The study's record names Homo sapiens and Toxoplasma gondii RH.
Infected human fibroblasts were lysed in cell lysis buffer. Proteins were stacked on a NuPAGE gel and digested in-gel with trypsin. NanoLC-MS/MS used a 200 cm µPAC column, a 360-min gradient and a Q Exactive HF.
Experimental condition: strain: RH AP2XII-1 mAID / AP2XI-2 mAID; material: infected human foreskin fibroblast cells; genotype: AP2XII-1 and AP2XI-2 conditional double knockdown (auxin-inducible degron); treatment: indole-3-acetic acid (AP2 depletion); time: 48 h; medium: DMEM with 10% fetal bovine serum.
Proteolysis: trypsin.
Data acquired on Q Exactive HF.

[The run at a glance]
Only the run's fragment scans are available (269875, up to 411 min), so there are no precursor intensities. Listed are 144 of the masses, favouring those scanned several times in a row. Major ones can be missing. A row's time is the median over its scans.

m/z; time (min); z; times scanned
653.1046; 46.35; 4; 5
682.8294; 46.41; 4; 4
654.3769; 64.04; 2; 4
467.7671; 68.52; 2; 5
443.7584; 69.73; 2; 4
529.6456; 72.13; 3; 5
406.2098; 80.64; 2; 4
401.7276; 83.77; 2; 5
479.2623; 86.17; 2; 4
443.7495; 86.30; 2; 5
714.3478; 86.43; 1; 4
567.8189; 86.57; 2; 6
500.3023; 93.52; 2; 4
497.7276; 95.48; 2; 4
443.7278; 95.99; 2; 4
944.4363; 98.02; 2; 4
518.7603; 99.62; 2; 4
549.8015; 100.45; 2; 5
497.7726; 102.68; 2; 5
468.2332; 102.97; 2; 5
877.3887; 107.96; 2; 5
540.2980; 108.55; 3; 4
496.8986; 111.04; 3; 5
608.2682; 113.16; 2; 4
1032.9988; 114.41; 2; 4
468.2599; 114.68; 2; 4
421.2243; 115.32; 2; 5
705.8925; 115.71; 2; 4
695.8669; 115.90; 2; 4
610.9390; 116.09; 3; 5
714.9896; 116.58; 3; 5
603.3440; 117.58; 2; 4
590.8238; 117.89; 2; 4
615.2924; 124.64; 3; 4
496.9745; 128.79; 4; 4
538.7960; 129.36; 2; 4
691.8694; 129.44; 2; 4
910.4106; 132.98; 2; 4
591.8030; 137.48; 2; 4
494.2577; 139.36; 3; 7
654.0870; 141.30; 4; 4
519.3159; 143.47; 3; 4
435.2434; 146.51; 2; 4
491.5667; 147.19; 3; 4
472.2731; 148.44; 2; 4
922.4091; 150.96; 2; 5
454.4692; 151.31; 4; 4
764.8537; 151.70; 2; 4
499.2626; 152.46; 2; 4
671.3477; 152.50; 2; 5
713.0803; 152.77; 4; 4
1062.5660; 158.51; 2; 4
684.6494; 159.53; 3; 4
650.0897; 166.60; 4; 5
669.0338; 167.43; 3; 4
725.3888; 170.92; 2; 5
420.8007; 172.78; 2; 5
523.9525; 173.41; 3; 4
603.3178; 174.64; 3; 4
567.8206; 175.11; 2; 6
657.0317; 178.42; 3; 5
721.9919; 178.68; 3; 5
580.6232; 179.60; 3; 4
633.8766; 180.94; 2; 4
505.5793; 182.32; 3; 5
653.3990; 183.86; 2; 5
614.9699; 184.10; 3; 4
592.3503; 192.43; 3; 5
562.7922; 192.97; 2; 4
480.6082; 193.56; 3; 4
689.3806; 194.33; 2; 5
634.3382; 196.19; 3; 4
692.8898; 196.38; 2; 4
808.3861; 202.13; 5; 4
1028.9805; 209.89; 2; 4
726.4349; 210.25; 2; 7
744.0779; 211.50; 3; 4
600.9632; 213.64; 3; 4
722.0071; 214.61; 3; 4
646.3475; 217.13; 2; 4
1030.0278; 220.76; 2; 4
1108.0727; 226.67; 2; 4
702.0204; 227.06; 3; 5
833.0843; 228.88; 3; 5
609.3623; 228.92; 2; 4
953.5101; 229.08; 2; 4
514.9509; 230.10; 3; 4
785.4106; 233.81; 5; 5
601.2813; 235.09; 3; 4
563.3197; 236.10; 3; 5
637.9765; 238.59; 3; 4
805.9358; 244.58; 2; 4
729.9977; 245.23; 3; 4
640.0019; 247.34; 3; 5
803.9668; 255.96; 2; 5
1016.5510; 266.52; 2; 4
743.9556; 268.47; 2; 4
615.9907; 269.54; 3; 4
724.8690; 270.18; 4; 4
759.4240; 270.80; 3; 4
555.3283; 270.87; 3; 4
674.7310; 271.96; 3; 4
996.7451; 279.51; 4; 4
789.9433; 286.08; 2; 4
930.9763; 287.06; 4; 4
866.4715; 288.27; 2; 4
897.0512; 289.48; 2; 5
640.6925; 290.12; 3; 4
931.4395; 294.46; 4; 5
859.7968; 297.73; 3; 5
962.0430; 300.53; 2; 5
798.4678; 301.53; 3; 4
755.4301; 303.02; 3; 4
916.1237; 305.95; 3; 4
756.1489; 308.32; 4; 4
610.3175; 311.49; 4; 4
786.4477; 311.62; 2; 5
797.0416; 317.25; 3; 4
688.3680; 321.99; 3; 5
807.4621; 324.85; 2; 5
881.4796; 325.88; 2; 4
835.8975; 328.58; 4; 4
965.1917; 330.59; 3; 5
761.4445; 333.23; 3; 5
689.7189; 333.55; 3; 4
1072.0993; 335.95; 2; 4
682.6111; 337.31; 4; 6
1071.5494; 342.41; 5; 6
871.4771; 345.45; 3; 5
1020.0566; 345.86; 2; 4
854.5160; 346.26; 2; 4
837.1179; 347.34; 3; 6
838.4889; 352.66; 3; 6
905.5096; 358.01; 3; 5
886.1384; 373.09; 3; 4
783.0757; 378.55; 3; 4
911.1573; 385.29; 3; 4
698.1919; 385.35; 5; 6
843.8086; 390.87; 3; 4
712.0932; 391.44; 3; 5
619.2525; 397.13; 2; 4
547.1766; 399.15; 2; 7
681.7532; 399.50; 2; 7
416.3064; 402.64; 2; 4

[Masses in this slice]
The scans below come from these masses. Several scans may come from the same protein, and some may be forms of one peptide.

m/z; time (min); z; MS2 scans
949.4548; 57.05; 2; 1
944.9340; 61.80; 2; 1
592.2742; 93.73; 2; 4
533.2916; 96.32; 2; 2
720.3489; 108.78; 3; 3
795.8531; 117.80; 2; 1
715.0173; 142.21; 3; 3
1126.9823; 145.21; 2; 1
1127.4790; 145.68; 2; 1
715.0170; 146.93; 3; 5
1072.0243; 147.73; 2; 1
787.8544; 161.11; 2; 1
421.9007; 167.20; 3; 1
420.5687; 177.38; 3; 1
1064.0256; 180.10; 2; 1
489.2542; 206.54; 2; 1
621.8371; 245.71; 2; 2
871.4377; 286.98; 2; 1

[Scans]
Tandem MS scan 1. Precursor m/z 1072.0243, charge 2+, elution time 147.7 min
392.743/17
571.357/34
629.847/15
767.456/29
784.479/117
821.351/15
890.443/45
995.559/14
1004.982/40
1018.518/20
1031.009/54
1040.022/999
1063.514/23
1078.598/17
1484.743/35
Fragment matches: [(571.357, "y5"), (784.479, "y7 +GR"), (821.351, "b7"), (767.456, "y7-NH3"), (995.559, "y9-NH3"), (1040.022, "parent-CH4SO++"), (1063.514, "parent-NH3++")]
Rank 1: AVEMFNEYM(+15.99)LDGRPISVR
Confidence: 0.55
Protein: Gbp1p protein, putative (BN1205_072100, B9PLQ7, Toxoplasma gondii), if the peptide is right

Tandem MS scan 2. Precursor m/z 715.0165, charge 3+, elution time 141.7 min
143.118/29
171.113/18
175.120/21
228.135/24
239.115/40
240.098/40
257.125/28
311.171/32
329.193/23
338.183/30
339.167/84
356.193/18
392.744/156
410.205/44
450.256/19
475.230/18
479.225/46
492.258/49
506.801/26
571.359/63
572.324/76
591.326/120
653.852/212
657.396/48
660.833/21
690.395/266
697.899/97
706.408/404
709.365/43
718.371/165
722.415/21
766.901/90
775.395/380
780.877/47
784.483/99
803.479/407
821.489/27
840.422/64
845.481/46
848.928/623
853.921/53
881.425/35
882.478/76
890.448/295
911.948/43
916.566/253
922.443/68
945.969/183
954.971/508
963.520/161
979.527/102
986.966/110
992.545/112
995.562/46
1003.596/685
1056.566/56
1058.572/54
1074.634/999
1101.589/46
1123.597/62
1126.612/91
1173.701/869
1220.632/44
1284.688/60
Fragment matches: [(175.120, "y1 +R"), (571.359, "y5"), (784.483, "y7 +GR"), (392.744, "y7++"), (450.256, "y8++ +D"), (506.801, "y9++ +L"), (572.324, "y10++ +M"), (653.852, "y11++ +Y"), (718.371, "y12++ +E"), (775.395, "y13++ +N"), (848.928, "y14++ +F"), (922.443, "y15++ +M(+15.99)"), (986.966, "y16++ +E"), (171.113, "b2 +AV"), (882.478, "y8-NH3"), (995.562, "y9-NH3"), (1126.612, "y10-NH3"), (709.365, "y12-H2O++"), (840.422, "y14-NH3++"), (890.448, "y15-CH4SO++"), (954.971, "y16-CH4SO++"), (143.118, "a2")]
Rank 1: AVEM(+15.99)FNEYMLDGRPISVR
Confidence: 0.99
Protein: Gbp1p protein, putative (BN1205_072100, B9PLQ7, Toxoplasma gondii)
Looks chimeric with: QQVASLIVVYGPR, charge 2, m/z 715.41; its peaks: b2 257.125, y3 329.193, b3 356.193, y4 492.258, y5 591.326, y6 690.395, y7 803.479, y8 916.566, y9 1003.596, y10 1074.634, y11 1173.701

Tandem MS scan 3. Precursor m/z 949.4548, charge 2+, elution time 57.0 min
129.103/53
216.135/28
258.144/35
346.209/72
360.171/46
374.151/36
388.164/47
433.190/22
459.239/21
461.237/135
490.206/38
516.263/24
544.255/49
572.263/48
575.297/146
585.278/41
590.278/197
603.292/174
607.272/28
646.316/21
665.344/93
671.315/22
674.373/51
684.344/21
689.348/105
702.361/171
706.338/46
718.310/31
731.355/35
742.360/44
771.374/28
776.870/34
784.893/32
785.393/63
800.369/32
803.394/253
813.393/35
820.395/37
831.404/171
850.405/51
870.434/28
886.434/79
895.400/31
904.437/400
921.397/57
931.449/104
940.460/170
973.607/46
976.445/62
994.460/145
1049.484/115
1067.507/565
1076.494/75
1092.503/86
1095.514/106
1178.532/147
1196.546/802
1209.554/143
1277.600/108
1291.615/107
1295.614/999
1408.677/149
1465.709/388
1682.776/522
Fragment matches: [(346.209, "y3 +AQK"), (461.237, "y4 +D"), (590.278, "y5 +E"), (689.348, "y6 +V"), (803.394, "y7 +N"), (904.437, "y8 +T"), (1067.507, "y9 +Y"), (1196.546, "y10 +E"), (1295.614, "y11 +V"), (1465.709, "y13 +GI"), (1682.776, "y15 +GC(+57.02)"), (216.135, "b2 +SK"), (433.190, "b4 +GC(+57.02)"), (490.206, "b5 +G"), (603.292, "b6 +I"), (702.361, "b7 +V"), (831.404, "b8 +E"), (994.460, "b9 +Y"), (1095.514, "b10 +T"), (1209.554, "b11 +N"), (129.103, "y1-H2O"), (258.144, "y2-NH3"), (572.263, "y5-H2O"), (886.434, "y8-H2O"), (1049.484, "y9-H2O"), (1178.532, "y10-H2O"), (1277.600, "y11-H2O"), (585.278, "b6-H2O"), (684.344, "b7-H2O"), (1291.615, "b12-NH3"), (575.297, "a6"), (388.164, "internal GC(+57.02)GI")]
Rank 1: SKGC(+57.02)GIVEYTNVEDAQK
Confidence: 0.99
Protein: Gbp1p protein, putative (BN1205_072100, B9PLQ7, Toxoplasma gondii)

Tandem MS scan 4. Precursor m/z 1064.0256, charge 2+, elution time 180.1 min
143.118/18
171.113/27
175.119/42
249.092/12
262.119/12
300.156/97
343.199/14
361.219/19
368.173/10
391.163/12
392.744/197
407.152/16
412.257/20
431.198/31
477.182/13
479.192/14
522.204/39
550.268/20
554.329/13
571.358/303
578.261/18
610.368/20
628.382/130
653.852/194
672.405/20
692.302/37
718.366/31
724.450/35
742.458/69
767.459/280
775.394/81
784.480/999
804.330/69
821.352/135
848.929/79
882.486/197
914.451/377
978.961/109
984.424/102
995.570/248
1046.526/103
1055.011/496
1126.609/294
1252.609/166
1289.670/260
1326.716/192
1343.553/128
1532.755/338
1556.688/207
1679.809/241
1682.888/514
Against scan 2, this peptide measures about 15.99 Da lighter. The peaks in common include scan 2's b2, y1, y5, y7, y11++, y12++, y13++ and y14++. Moved by the same mass, divided by the ion's charge: that scan's y15++ to 914.451, y16++ to 978.961.
Fragment matches: [(175.119, "y1 +R"), (361.219, "y3 +SV"), (571.358, "y5 +PI"), (784.480, "y7 +GR"), (653.852, "y11++"), (718.366, "y12++ +E"), (775.394, "y13++ +N"), (848.929, "y14++ +F"), (914.451, "y15++ +M"), (978.961, "y16++ +E"), (171.113, "b2 +AV"), (300.156, "b3 +E"), (431.198, "b4 +M"), (578.261, "b5 +F"), (692.302, "b6 +N"), (821.352, "b7 +E"), (984.424, "b8 +Y"), (1343.553, "b11 +MLD"), (1556.688, "b13 +GR"), (554.329, "y5-NH3"), (767.459, "y7-NH3"), (882.486, "y8-NH3"), (995.570, "y9-NH3"), (1126.609, "y10-NH3"), (1289.670, "y11-NH3"), (1532.755, "y13-NH3"), (1679.809, "y14-NH3"), (804.330, "b7-NH3"), (143.118, "a2"), (550.268, "a5"), (1055.011, "parent-H2O++"), (262.119, "internal FN"), (391.163, "internal FNE"), (522.204, "internal EMFN")]
Rank 1: AVEMFNEYMLDGRPISVR
Confidence: 0.99
Protein: Gbp1p protein, putative (BN1205_072100, B9PLQ7, Toxoplasma gondii)

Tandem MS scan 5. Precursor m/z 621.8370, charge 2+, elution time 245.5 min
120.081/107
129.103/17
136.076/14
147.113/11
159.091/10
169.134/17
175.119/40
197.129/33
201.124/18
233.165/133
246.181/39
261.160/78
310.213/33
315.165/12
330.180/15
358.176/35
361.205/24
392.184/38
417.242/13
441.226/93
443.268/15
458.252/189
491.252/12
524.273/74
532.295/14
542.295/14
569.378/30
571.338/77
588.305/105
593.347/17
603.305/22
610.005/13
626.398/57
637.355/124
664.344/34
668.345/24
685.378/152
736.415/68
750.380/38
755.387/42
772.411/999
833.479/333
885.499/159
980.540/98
Fragment matches: [(175.119, "y1 +R"), (458.252, "y3 +PW"), (571.338, "y4 +L"), (685.378, "y5 +N"), (772.411, "y6 +S"), (885.499, "y7 +I"), (358.176, "b3 +(-17.03)-QVF"), (441.226, "y3-NH3"), (668.345, "y5-NH3"), (755.387, "y6-NH3"), (330.180, "a3"), (201.124, "internal IS"), (233.165, "internal FI-CO"), (261.160, "internal FI"), (315.165, "internal ISN"), (120.081, "immonium F"), (159.091, "immonium W")]
Rank 1: (-17.03)-QVFISNLPWR
Confidence: 0.99
Protein: Gbp1p protein, putative (BN1205_072100, B9PLQ7, Toxoplasma gondii)

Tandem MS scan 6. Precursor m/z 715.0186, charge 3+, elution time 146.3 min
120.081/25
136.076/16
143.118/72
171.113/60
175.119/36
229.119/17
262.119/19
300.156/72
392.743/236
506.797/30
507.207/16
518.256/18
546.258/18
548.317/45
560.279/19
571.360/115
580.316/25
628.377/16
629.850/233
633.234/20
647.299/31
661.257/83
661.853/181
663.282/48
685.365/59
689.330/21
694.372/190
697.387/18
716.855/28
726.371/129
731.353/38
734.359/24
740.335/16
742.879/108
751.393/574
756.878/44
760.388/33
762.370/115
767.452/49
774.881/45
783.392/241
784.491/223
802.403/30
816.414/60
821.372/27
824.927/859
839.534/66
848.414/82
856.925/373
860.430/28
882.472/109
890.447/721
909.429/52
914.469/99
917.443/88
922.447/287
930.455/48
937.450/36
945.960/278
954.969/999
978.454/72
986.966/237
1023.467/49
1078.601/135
Same precursor as scan 2, but 5 min later. A modification may sit on another residue here, which would move the fragments between the two sites. The peaks in common include that scan's b2, y1, y5, y7++, y9++, y15++ and y16++.
Fragment matches: [(175.119, "y1 +R"), (571.360, "y5"), (392.743, "y7++ +GR"), (506.797, "y9++ +LD"), (580.316, "y10++ +M(+15.99)"), (661.853, "y11++ +Y"), (726.371, "y12++ +E"), (783.392, "y13++ +N"), (856.925, "y14++ +F"), (922.447, "y15++ +M"), (986.966, "y16++ +E"), (171.113, "b2 +AV"), (300.156, "b3 +E"), (767.452, "y7-NH3"), (882.472, "y8-NH3"), (548.317, "y10-CH4SO++"), (629.850, "y11-CH4SO++"), (694.372, "y12-CH4SO++"), (751.393, "y13-CH4SO++"), (774.881, "y13-NH3++"), (824.927, "y14-CH4SO++"), (848.414, "y14-NH3++"), (890.447, "y15-CH4SO++"), (954.969, "y16-CH4SO++"), (978.454, "y16-NH3++"), (143.118, "a2"), (120.081, "immonium F"), (136.076, "immonium Y")]
Rank 1: AVEMFNEYM(+15.99)LDGRPISVR
Confidence: 0.99
Protein: Gbp1p protein, putative (BN1205_072100, B9PLQ7, Toxoplasma gondii)

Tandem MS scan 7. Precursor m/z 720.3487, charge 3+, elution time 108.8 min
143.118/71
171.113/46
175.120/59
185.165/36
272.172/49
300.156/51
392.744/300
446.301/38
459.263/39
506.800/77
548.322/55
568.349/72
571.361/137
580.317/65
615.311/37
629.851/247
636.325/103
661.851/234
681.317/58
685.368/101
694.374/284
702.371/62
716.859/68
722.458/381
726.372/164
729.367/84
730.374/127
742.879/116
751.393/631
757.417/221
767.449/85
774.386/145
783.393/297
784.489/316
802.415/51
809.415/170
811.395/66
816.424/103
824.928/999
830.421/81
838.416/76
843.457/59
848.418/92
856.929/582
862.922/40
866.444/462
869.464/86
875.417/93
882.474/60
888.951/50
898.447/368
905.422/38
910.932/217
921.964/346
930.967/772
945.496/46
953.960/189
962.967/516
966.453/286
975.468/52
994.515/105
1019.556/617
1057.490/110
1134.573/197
Relative to scan 6, this peptide measures about 15.99 Da heavier. The peaks in common include scan 6's y5, y7++, y9++, y10++, y11++, y12++, y13++ and y14++.
Fragment matches: [(175.120, "y1 +R"), (571.361, "y5"), (784.489, "y7 +GR"), (392.744, "y7++"), (506.800, "y9++ +LD"), (580.317, "y10++ +M(+15.99)"), (661.851, "y11++ +Y"), (726.372, "y12++ +E"), (783.393, "y13++ +N"), (856.929, "y14++ +F"), (171.113, "b2 +AV"), (300.156, "b3 +E"), (767.449, "y7-NH3"), (882.474, "y8-NH3"), (548.322, "y10-CH4SO++"), (629.851, "y11-CH4SO++"), (694.374, "y12-CH4SO++"), (751.393, "y13-CH4SO++"), (774.386, "y13-H2O++"), (824.928, "y14-CH4SO++"), (848.418, "y14-NH3++"), (143.118, "a2")]
Rank 1: AVEM(+15.99)FNEYM(+15.99)LDGRPISVR
Confidence: 0.99
Protein: Gbp1p protein, putative (BN1205_072100, B9PLQ7, Toxoplasma gondii)

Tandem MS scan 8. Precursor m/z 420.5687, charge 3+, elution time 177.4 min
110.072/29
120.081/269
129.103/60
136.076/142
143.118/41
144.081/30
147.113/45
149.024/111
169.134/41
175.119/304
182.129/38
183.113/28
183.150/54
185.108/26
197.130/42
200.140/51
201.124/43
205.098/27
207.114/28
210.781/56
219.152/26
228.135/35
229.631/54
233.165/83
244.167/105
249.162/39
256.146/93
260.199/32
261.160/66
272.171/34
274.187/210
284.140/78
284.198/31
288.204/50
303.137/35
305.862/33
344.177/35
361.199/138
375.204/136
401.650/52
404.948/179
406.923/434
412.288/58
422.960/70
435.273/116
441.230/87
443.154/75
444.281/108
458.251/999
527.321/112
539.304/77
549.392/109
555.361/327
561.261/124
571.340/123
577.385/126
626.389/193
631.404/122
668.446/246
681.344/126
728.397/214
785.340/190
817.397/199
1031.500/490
Compared with scan 5, the neutral mass is about 17.02 Da heavier. The peaks in common include scan 5's y1, y3 and y4. Moved by the same mass: scan 5's b3 to 375.204.
Fragment matches: [(175.119, "y1 +R"), (361.199, "y2 +W"), (458.251, "y3 +P"), (229.631, "y3++"), (571.340, "y4 +L"), (228.135, "b2 +QV"), (375.204, "b3 +F"), (344.177, "y2-NH3"), (441.230, "y3-NH3"), (200.140, "a2"), (120.081, "immonium F")]
Rank 1: QVFISNLPWR
Confidence: 0.99
Protein: Gbp1p protein, putative (BN1205_072100, B9PLQ7, Toxoplasma gondii)

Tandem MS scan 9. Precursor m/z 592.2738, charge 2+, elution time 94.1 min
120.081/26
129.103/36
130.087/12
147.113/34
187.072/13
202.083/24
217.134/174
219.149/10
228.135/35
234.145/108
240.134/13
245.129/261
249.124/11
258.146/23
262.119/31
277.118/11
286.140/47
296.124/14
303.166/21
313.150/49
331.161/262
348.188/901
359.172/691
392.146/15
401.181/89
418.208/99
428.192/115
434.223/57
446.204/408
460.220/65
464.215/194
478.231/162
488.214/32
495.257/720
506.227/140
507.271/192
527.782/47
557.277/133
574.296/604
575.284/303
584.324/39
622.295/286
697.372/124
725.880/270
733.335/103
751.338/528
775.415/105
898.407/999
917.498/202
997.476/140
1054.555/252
Fragment matches: [(507.271, "y4"), (622.295, "y5 +D"), (751.338, "y6 +E"), (898.407, "y7 +F"), (997.476, "y8 +V"), (187.072, "b2 +AD"), (286.140, "b3 +V"), (733.335, "y6-H2O"), (258.146, "a3"), (392.146, "internal FED"), (120.081, "immonium F")]
Rank 1: ADVFEDFQGR
Confidence: 0.99
Protein: Gbp1p protein, putative (BN1205_072100, B9PLQ7, Toxoplasma gondii)
Looks chimeric with: AGVVGPELHEQLLSAEK, charge 3, m/z 592.99; its peaks: y1 147.113, b3 228.135, y4 434.223, y8 917.498, y9 1054.555

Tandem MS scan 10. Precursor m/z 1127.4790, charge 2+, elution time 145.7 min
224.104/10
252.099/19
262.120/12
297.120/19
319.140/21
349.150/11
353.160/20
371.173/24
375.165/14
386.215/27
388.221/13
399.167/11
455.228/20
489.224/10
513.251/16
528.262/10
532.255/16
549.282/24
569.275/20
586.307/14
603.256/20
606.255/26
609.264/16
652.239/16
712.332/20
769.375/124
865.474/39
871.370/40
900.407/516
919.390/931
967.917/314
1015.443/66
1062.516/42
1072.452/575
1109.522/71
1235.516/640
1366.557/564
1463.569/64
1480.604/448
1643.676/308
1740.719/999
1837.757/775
Fragment matches: [(386.215, "y4"), (549.282, "y5 +Y"), (712.332, "y6 +Y"), (769.375, "y7 +G"), (900.407, "y8 +M"), (1015.443, "y9 +D"), (1072.452, "y10 +G"), (1235.516, "y11 +Y"), (1366.557, "y12 +M"), (1480.604, "y13 +N"), (1643.676, "y14 +Y"), (1740.719, "y15 +P"), (1837.757, "y16 +P"), (919.390, "y16++"), (967.917, "y17++ +P"), (262.120, "b2 +FN"), (319.140, "b3 +G"), (513.251, "b5 +PP"), (532.255, "y5-NH3"), (609.264, "y11-H2O++"), (1463.569, "y13-NH3"), (399.167, "b4-NH3"), (375.165, "internal PYN"), (455.228, "internal PPPY"), (569.275, "internal PPPYN")]
Rank 1: FNGPPPYNMYGDMGYYGGPR via the M+1 peak
Confidence: 0.90
Other possibilities: FN(+0.98)GPPPYNMYGDMGYYGGPR (prob. 0.10)
The extra dalton could be deamidation or an isotope peak.
Protein: Gbp1p protein, putative (BN1205_072100, B9PLQ7, Toxoplasma gondii)

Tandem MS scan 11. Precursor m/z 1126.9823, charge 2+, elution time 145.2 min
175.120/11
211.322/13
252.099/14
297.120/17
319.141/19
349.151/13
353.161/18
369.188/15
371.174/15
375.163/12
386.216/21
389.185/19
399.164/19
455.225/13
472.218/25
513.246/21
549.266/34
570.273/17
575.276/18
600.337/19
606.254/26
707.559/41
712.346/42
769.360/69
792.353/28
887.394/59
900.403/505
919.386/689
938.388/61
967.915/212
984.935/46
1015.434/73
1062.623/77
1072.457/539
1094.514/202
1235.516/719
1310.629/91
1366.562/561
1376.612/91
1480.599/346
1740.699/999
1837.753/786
Fragment matches: [(175.120, "y1 +R"), (386.216, "y4 +GGP"), (712.346, "y6 +YY"), (769.360, "y7 +G"), (900.403, "y8 +M"), (1015.434, "y9 +D"), (1072.457, "y10 +G"), (1235.516, "y11 +Y"), (1366.562, "y12 +M"), (1480.599, "y13 +N"), (1740.699, "y15 +PY"), (1837.753, "y16 +P"), (919.386, "y16++"), (967.915, "y17++ +P"), (319.141, "b3 +FNG"), (513.246, "b5 +PP"), (887.394, "b8 +PYN"), (369.188, "y4-NH3"), (399.164, "b4-NH3"), (472.218, "internal PPYN")]
Rank 1: FNGPPPYNMYGDMGYYGGPR
Confidence: 0.99
Protein: Gbp1p protein, putative (BN1205_072100, B9PLQ7, Toxoplasma gondii)

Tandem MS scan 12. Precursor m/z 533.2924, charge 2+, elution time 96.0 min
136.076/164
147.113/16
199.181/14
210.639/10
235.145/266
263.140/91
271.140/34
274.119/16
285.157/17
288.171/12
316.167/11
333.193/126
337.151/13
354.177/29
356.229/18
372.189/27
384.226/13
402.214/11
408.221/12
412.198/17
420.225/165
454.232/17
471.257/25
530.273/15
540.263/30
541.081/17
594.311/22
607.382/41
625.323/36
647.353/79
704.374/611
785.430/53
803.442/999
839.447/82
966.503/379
Fragment matches: [(147.113, "y1 +K"), (333.193, "y2 +W"), (420.225, "y3 +S"), (647.353, "y5 +NL"), (704.374, "y6 +G"), (803.442, "y7 +V"), (966.503, "y8 +Y"), (263.140, "b2 +VY"), (316.167, "y2-NH3"), (402.214, "y3-H2O"), (785.430, "y7-H2O"), (235.145, "a2"), (271.140, "internal VGN"), (274.119, "internal SW"), (285.157, "internal GNL"), (372.189, "internal GNLS"), (384.226, "internal VGNL"), (136.076, "immonium Y")]
Rank 1: VYVGNLSWK
Confidence: 0.99
Protein: Gbp1p protein, putative (BN1205_072100, B9PLQ7, Toxoplasma gondii)

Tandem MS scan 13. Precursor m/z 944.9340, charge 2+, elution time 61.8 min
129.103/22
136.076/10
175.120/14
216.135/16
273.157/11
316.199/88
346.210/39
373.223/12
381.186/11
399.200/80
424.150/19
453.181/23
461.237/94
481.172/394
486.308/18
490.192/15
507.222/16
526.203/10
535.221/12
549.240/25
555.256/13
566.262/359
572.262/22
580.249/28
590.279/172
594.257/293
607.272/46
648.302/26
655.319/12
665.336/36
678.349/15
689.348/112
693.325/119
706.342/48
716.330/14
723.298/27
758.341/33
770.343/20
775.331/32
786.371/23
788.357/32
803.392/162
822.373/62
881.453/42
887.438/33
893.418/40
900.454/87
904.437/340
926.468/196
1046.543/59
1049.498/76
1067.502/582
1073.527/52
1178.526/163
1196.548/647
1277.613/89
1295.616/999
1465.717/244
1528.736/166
Compared with scan 3, this peptide measures about 9.04 Da lighter. The peaks in common include scan 3's y5, y6, y7, y8, y9, y10, y11 and y13. Moved by the same mass: that scan's b4 to 424.150, b5 to 481.172, b6 to 594.257, b7 to 693.325, b8 to 822.373.
Fragment matches: [(346.210, "y3 +AQK"), (461.237, "y4 +D"), (590.279, "y5 +E"), (689.348, "y6 +V"), (803.392, "y7 +N"), (904.437, "y8 +T"), (1067.502, "y9 +Y"), (1196.548, "y10 +E"), (1295.616, "y11 +V"), (1465.717, "y13 +GI"), (216.135, "b2 +SK"), (273.157, "b3 +G"), (424.150, "b4 +C(+47.98)"), (481.172, "b5 +G"), (594.257, "b6 +I"), (693.325, "b7 +V"), (822.373, "b8 +E"), (129.103, "y1-H2O"), (786.371, "y7-NH3"), (1049.498, "y9-H2O"), (1178.526, "y10-H2O"), (1277.613, "y11-H2O"), (566.262, "a6"), (136.076, "immonium Y")]
Rank 1: SKGC(+47.98)GIVEYTNVEDAQK
Confidence: 0.85
Protein: Gbp1p protein, putative (BN1205_072100, B9PLQ7, Toxoplasma gondii)

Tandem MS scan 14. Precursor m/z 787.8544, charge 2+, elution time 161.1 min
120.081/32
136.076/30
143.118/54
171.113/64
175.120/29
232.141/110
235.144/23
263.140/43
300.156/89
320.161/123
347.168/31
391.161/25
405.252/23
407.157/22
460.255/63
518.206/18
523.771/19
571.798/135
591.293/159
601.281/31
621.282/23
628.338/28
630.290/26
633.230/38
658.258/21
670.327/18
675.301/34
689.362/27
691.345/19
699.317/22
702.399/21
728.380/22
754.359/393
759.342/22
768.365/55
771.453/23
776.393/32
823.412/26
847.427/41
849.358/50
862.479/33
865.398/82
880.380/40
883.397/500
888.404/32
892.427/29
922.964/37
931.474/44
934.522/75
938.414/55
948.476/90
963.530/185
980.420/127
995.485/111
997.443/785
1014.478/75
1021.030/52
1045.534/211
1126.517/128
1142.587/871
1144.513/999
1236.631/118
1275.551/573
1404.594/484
Compared with scan 4, this peptide measures about 552.34 Da lighter. The peaks in common include that scan's b2, b3 and y1. Moved by the same mass: scan 4's y7 to 232.141 (y2 here).
Fragment matches: [(175.120, "y1 +R"), (232.141, "y2 +G"), (347.168, "y3 +D"), (460.255, "y4 +L"), (591.293, "y5 +M"), (754.359, "y6 +Y"), (883.397, "y7 +E"), (997.443, "y8 +N"), (1144.513, "y9 +F"), (1275.551, "y10 +M"), (1404.594, "y11 +E"), (171.113, "b2 +AV"), (300.156, "b3 +E"), (865.398, "y7-H2O"), (980.420, "y8-NH3"), (143.118, "a2"), (391.161, "internal FNE"), (407.157, "internal NEY"), (120.081, "immonium F"), (136.076, "immonium Y")]
Rank 1: AVEMFNEYMLDGR
Confidence: 0.99
Protein: Gbp1p protein, putative (BN1205_072100, B9PLQ7, Toxoplasma gondii)

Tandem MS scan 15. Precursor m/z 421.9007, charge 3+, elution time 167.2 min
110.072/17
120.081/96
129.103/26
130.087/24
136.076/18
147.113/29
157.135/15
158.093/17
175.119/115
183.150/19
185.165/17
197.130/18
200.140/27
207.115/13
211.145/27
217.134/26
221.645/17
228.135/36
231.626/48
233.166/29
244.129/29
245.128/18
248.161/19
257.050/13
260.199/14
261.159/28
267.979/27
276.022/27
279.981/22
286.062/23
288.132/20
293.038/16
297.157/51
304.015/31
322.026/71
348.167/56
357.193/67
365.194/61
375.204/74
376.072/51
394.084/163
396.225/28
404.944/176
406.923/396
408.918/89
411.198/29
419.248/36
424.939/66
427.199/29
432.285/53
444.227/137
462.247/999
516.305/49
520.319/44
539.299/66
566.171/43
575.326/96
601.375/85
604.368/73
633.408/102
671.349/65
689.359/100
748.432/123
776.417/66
Against scan 8, the neutral mass is about 4.00 Da heavier. The peaks in common include scan 8's b2, b3 and y1. Moved by the same mass, divided by the ion's charge: scan 8's y2 to 365.194, y3 to 462.247, y3++ to 231.626.
Fragment matches: [(175.119, "y1 +R"), (365.194, "y2 +W(+3.99)"), (462.247, "y3 +P"), (231.626, "y3++"), (776.417, "y6 +SNL"), (228.135, "b2 +QV"), (375.204, "b3 +F"), (575.326, "b5 +IS"), (689.359, "b6 +N"), (158.093, "y1-NH3"), (348.167, "y2-NH3"), (357.193, "b3-H2O"), (671.349, "b6-H2O"), (200.140, "a2"), (183.150, "internal LP-CO"), (211.145, "internal LP"), (233.166, "internal FI-CO"), (261.159, "internal FI"), (120.081, "immonium F")]
Rank 1: QVFISNLPW(+3.99)R
Confidence: 0.90
Protein: Gbp1p protein, putative (BN1205_072100, B9PLQ7, Toxoplasma gondii)

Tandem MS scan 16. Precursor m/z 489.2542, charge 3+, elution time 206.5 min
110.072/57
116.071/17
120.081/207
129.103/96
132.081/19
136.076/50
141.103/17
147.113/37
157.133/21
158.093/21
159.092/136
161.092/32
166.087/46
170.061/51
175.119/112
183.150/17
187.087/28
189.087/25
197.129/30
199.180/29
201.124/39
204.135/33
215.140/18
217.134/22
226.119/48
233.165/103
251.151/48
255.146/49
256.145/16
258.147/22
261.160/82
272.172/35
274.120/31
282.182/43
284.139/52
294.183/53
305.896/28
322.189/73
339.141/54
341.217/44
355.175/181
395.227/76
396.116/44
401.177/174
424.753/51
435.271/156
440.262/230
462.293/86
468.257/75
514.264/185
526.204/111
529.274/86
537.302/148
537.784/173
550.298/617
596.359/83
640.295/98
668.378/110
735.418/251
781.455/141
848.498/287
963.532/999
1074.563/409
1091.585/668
Fragment matches: [(175.119, "y1 +R"), (322.189, "y2 +F"), (435.271, "y3 +L"), (550.298, "y4 +D"), (735.418, "y5 +K(+57.02)"), (848.498, "y6 +L"), (424.753, "y6++"), (963.532, "y7 +D"), (1091.585, "y8 +Q"), (189.087, "b2 +TS"), (158.093, "y1-NH3"), (1074.563, "y8-NH3"), (537.784, "y8-NH3++"), (161.092, "a2"), (233.165, "internal LF-CO"), (261.160, "internal LF"), (274.120, "internal SW"), (120.081, "immonium F"), (159.092, "immonium W")]
Rank 1: TSWQDLK(+57.02)DLFR
Confidence: 0.75
Protein: Gbp1p protein, putative (BN1205_072100, B9PLQ7, Toxoplasma gondii), if the peptide is right

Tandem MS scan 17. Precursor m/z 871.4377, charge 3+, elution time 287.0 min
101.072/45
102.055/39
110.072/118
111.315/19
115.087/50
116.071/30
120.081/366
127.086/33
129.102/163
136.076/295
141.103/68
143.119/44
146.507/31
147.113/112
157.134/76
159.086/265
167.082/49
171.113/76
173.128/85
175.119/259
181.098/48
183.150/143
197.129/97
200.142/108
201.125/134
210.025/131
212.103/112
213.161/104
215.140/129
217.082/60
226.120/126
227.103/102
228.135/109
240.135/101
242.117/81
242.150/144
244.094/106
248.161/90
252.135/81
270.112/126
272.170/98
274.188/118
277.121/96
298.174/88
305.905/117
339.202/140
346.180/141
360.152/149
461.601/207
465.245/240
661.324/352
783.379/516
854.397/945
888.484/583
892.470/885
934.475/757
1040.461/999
Fragment matches: no assignments
Rank 1: unknown

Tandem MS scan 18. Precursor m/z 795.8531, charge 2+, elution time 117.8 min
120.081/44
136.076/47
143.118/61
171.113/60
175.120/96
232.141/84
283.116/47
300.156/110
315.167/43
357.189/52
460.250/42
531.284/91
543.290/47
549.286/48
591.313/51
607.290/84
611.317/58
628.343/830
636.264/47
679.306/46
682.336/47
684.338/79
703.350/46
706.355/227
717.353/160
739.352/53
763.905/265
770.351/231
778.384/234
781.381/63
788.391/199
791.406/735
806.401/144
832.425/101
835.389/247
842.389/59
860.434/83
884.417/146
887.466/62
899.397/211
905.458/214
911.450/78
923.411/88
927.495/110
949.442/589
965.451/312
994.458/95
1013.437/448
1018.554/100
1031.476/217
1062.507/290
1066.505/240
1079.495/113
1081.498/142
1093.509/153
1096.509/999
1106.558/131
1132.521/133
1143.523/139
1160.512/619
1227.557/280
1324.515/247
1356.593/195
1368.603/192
Relative to scan 14, the neutral mass is about 16.00 Da heavier. The peaks in common include that scan's b2, b3, y1, y2 and y4. Moved by the same mass: that scan's y5 to 607.290, y6 to 770.351, y7 to 899.397, y8 to 1013.437, y9 to 1160.512.
Fragment matches: [(175.120, "y1 +R"), (232.141, "y2 +G"), (460.250, "y4 +LD"), (607.290, "y5 +M(+15.99)"), (770.351, "y6 +Y"), (899.397, "y7 +E"), (1013.437, "y8 +N"), (1160.512, "y9 +F"), (171.113, "b2 +AV"), (300.156, "b3 +E"), (543.290, "y5-CH4SO"), (706.355, "y6-CH4SO"), (949.442, "y8-CH4SO"), (1096.509, "y9-CH4SO"), (1227.557, "y10-CH4SO"), (1356.593, "y11-CH4SO"), (143.118, "a2"), (120.081, "immonium F"), (136.076, "immonium Y")]
Rank 1: AVEMFNEYM(+15.99)LDGR
Confidence: 0.99
Protein: Gbp1p protein, putative (BN1205_072100, B9PLQ7, Toxoplasma gondii)

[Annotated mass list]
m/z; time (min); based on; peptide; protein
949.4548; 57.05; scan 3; SKGC(+57.02)GIVEYTNVEDAQK; Gbp1p protein, putative (B9PLQ7)
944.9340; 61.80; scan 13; SKGC(+47.98)GIVEYTNVEDAQK; Gbp1p protein, putative (B9PLQ7)
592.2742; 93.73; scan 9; ADVFEDFQGR; Gbp1p protein, putative (B9PLQ7)
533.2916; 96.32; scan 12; VYVGNLSWK; Gbp1p protein, putative (B9PLQ7)
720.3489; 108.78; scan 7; AVEM(+15.99)FNEYM(+15.99)LDGRPISVR; Gbp1p protein, putative (B9PLQ7)
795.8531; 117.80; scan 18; AVEMFNEYM(+15.99)LDGR; Gbp1p protein, putative (B9PLQ7)
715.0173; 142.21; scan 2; AVEM(+15.99)FNEYMLDGRPISVR; Gbp1p protein, putative (B9PLQ7)
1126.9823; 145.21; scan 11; FNGPPPYNMYGDMGYYGGPR; Gbp1p protein, putative (B9PLQ7)
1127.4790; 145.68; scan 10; FNGPPPYNMYGDMGYYGGPR via the M+1 peak; Gbp1p protein, putative (B9PLQ7)
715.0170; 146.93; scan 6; AVEMFNEYM(+15.99)LDGRPISVR; Gbp1p protein, putative (B9PLQ7)
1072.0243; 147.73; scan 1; AVEMFNEYM(+15.99)LDGRPISVR (uncertain); Gbp1p protein, putative (B9PLQ7), if the peptide is right
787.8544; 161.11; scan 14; AVEMFNEYMLDGR; Gbp1p protein, putative (B9PLQ7)
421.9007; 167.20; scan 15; QVFISNLPW(+3.99)R; Gbp1p protein, putative (B9PLQ7)
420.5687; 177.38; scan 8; QVFISNLPWR; Gbp1p protein, putative (B9PLQ7)
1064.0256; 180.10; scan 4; AVEMFNEYMLDGRPISVR; Gbp1p protein, putative (B9PLQ7)
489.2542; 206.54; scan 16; TSWQDLK(+57.02)DLFR (uncertain); Gbp1p protein, putative (B9PLQ7), if the peptide is right
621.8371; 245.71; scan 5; (-17.03)-QVFISNLPWR; Gbp1p protein, putative (B9PLQ7)
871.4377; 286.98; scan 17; unknown; -

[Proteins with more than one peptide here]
- Scans 2, 3, 4, 5, 6, 7, 8, 9, 10, 11, 12, 13, 14, 15 and 18: 7 peptides of Gbp1p protein, putative (BN1205_072100, B9PLQ7, Toxoplasma gondii). These scans cover residues 24-32, 51-77, 153-172, 216-225 and 271-288 of its 293 residues. Scans 1 and 16 may belong here too.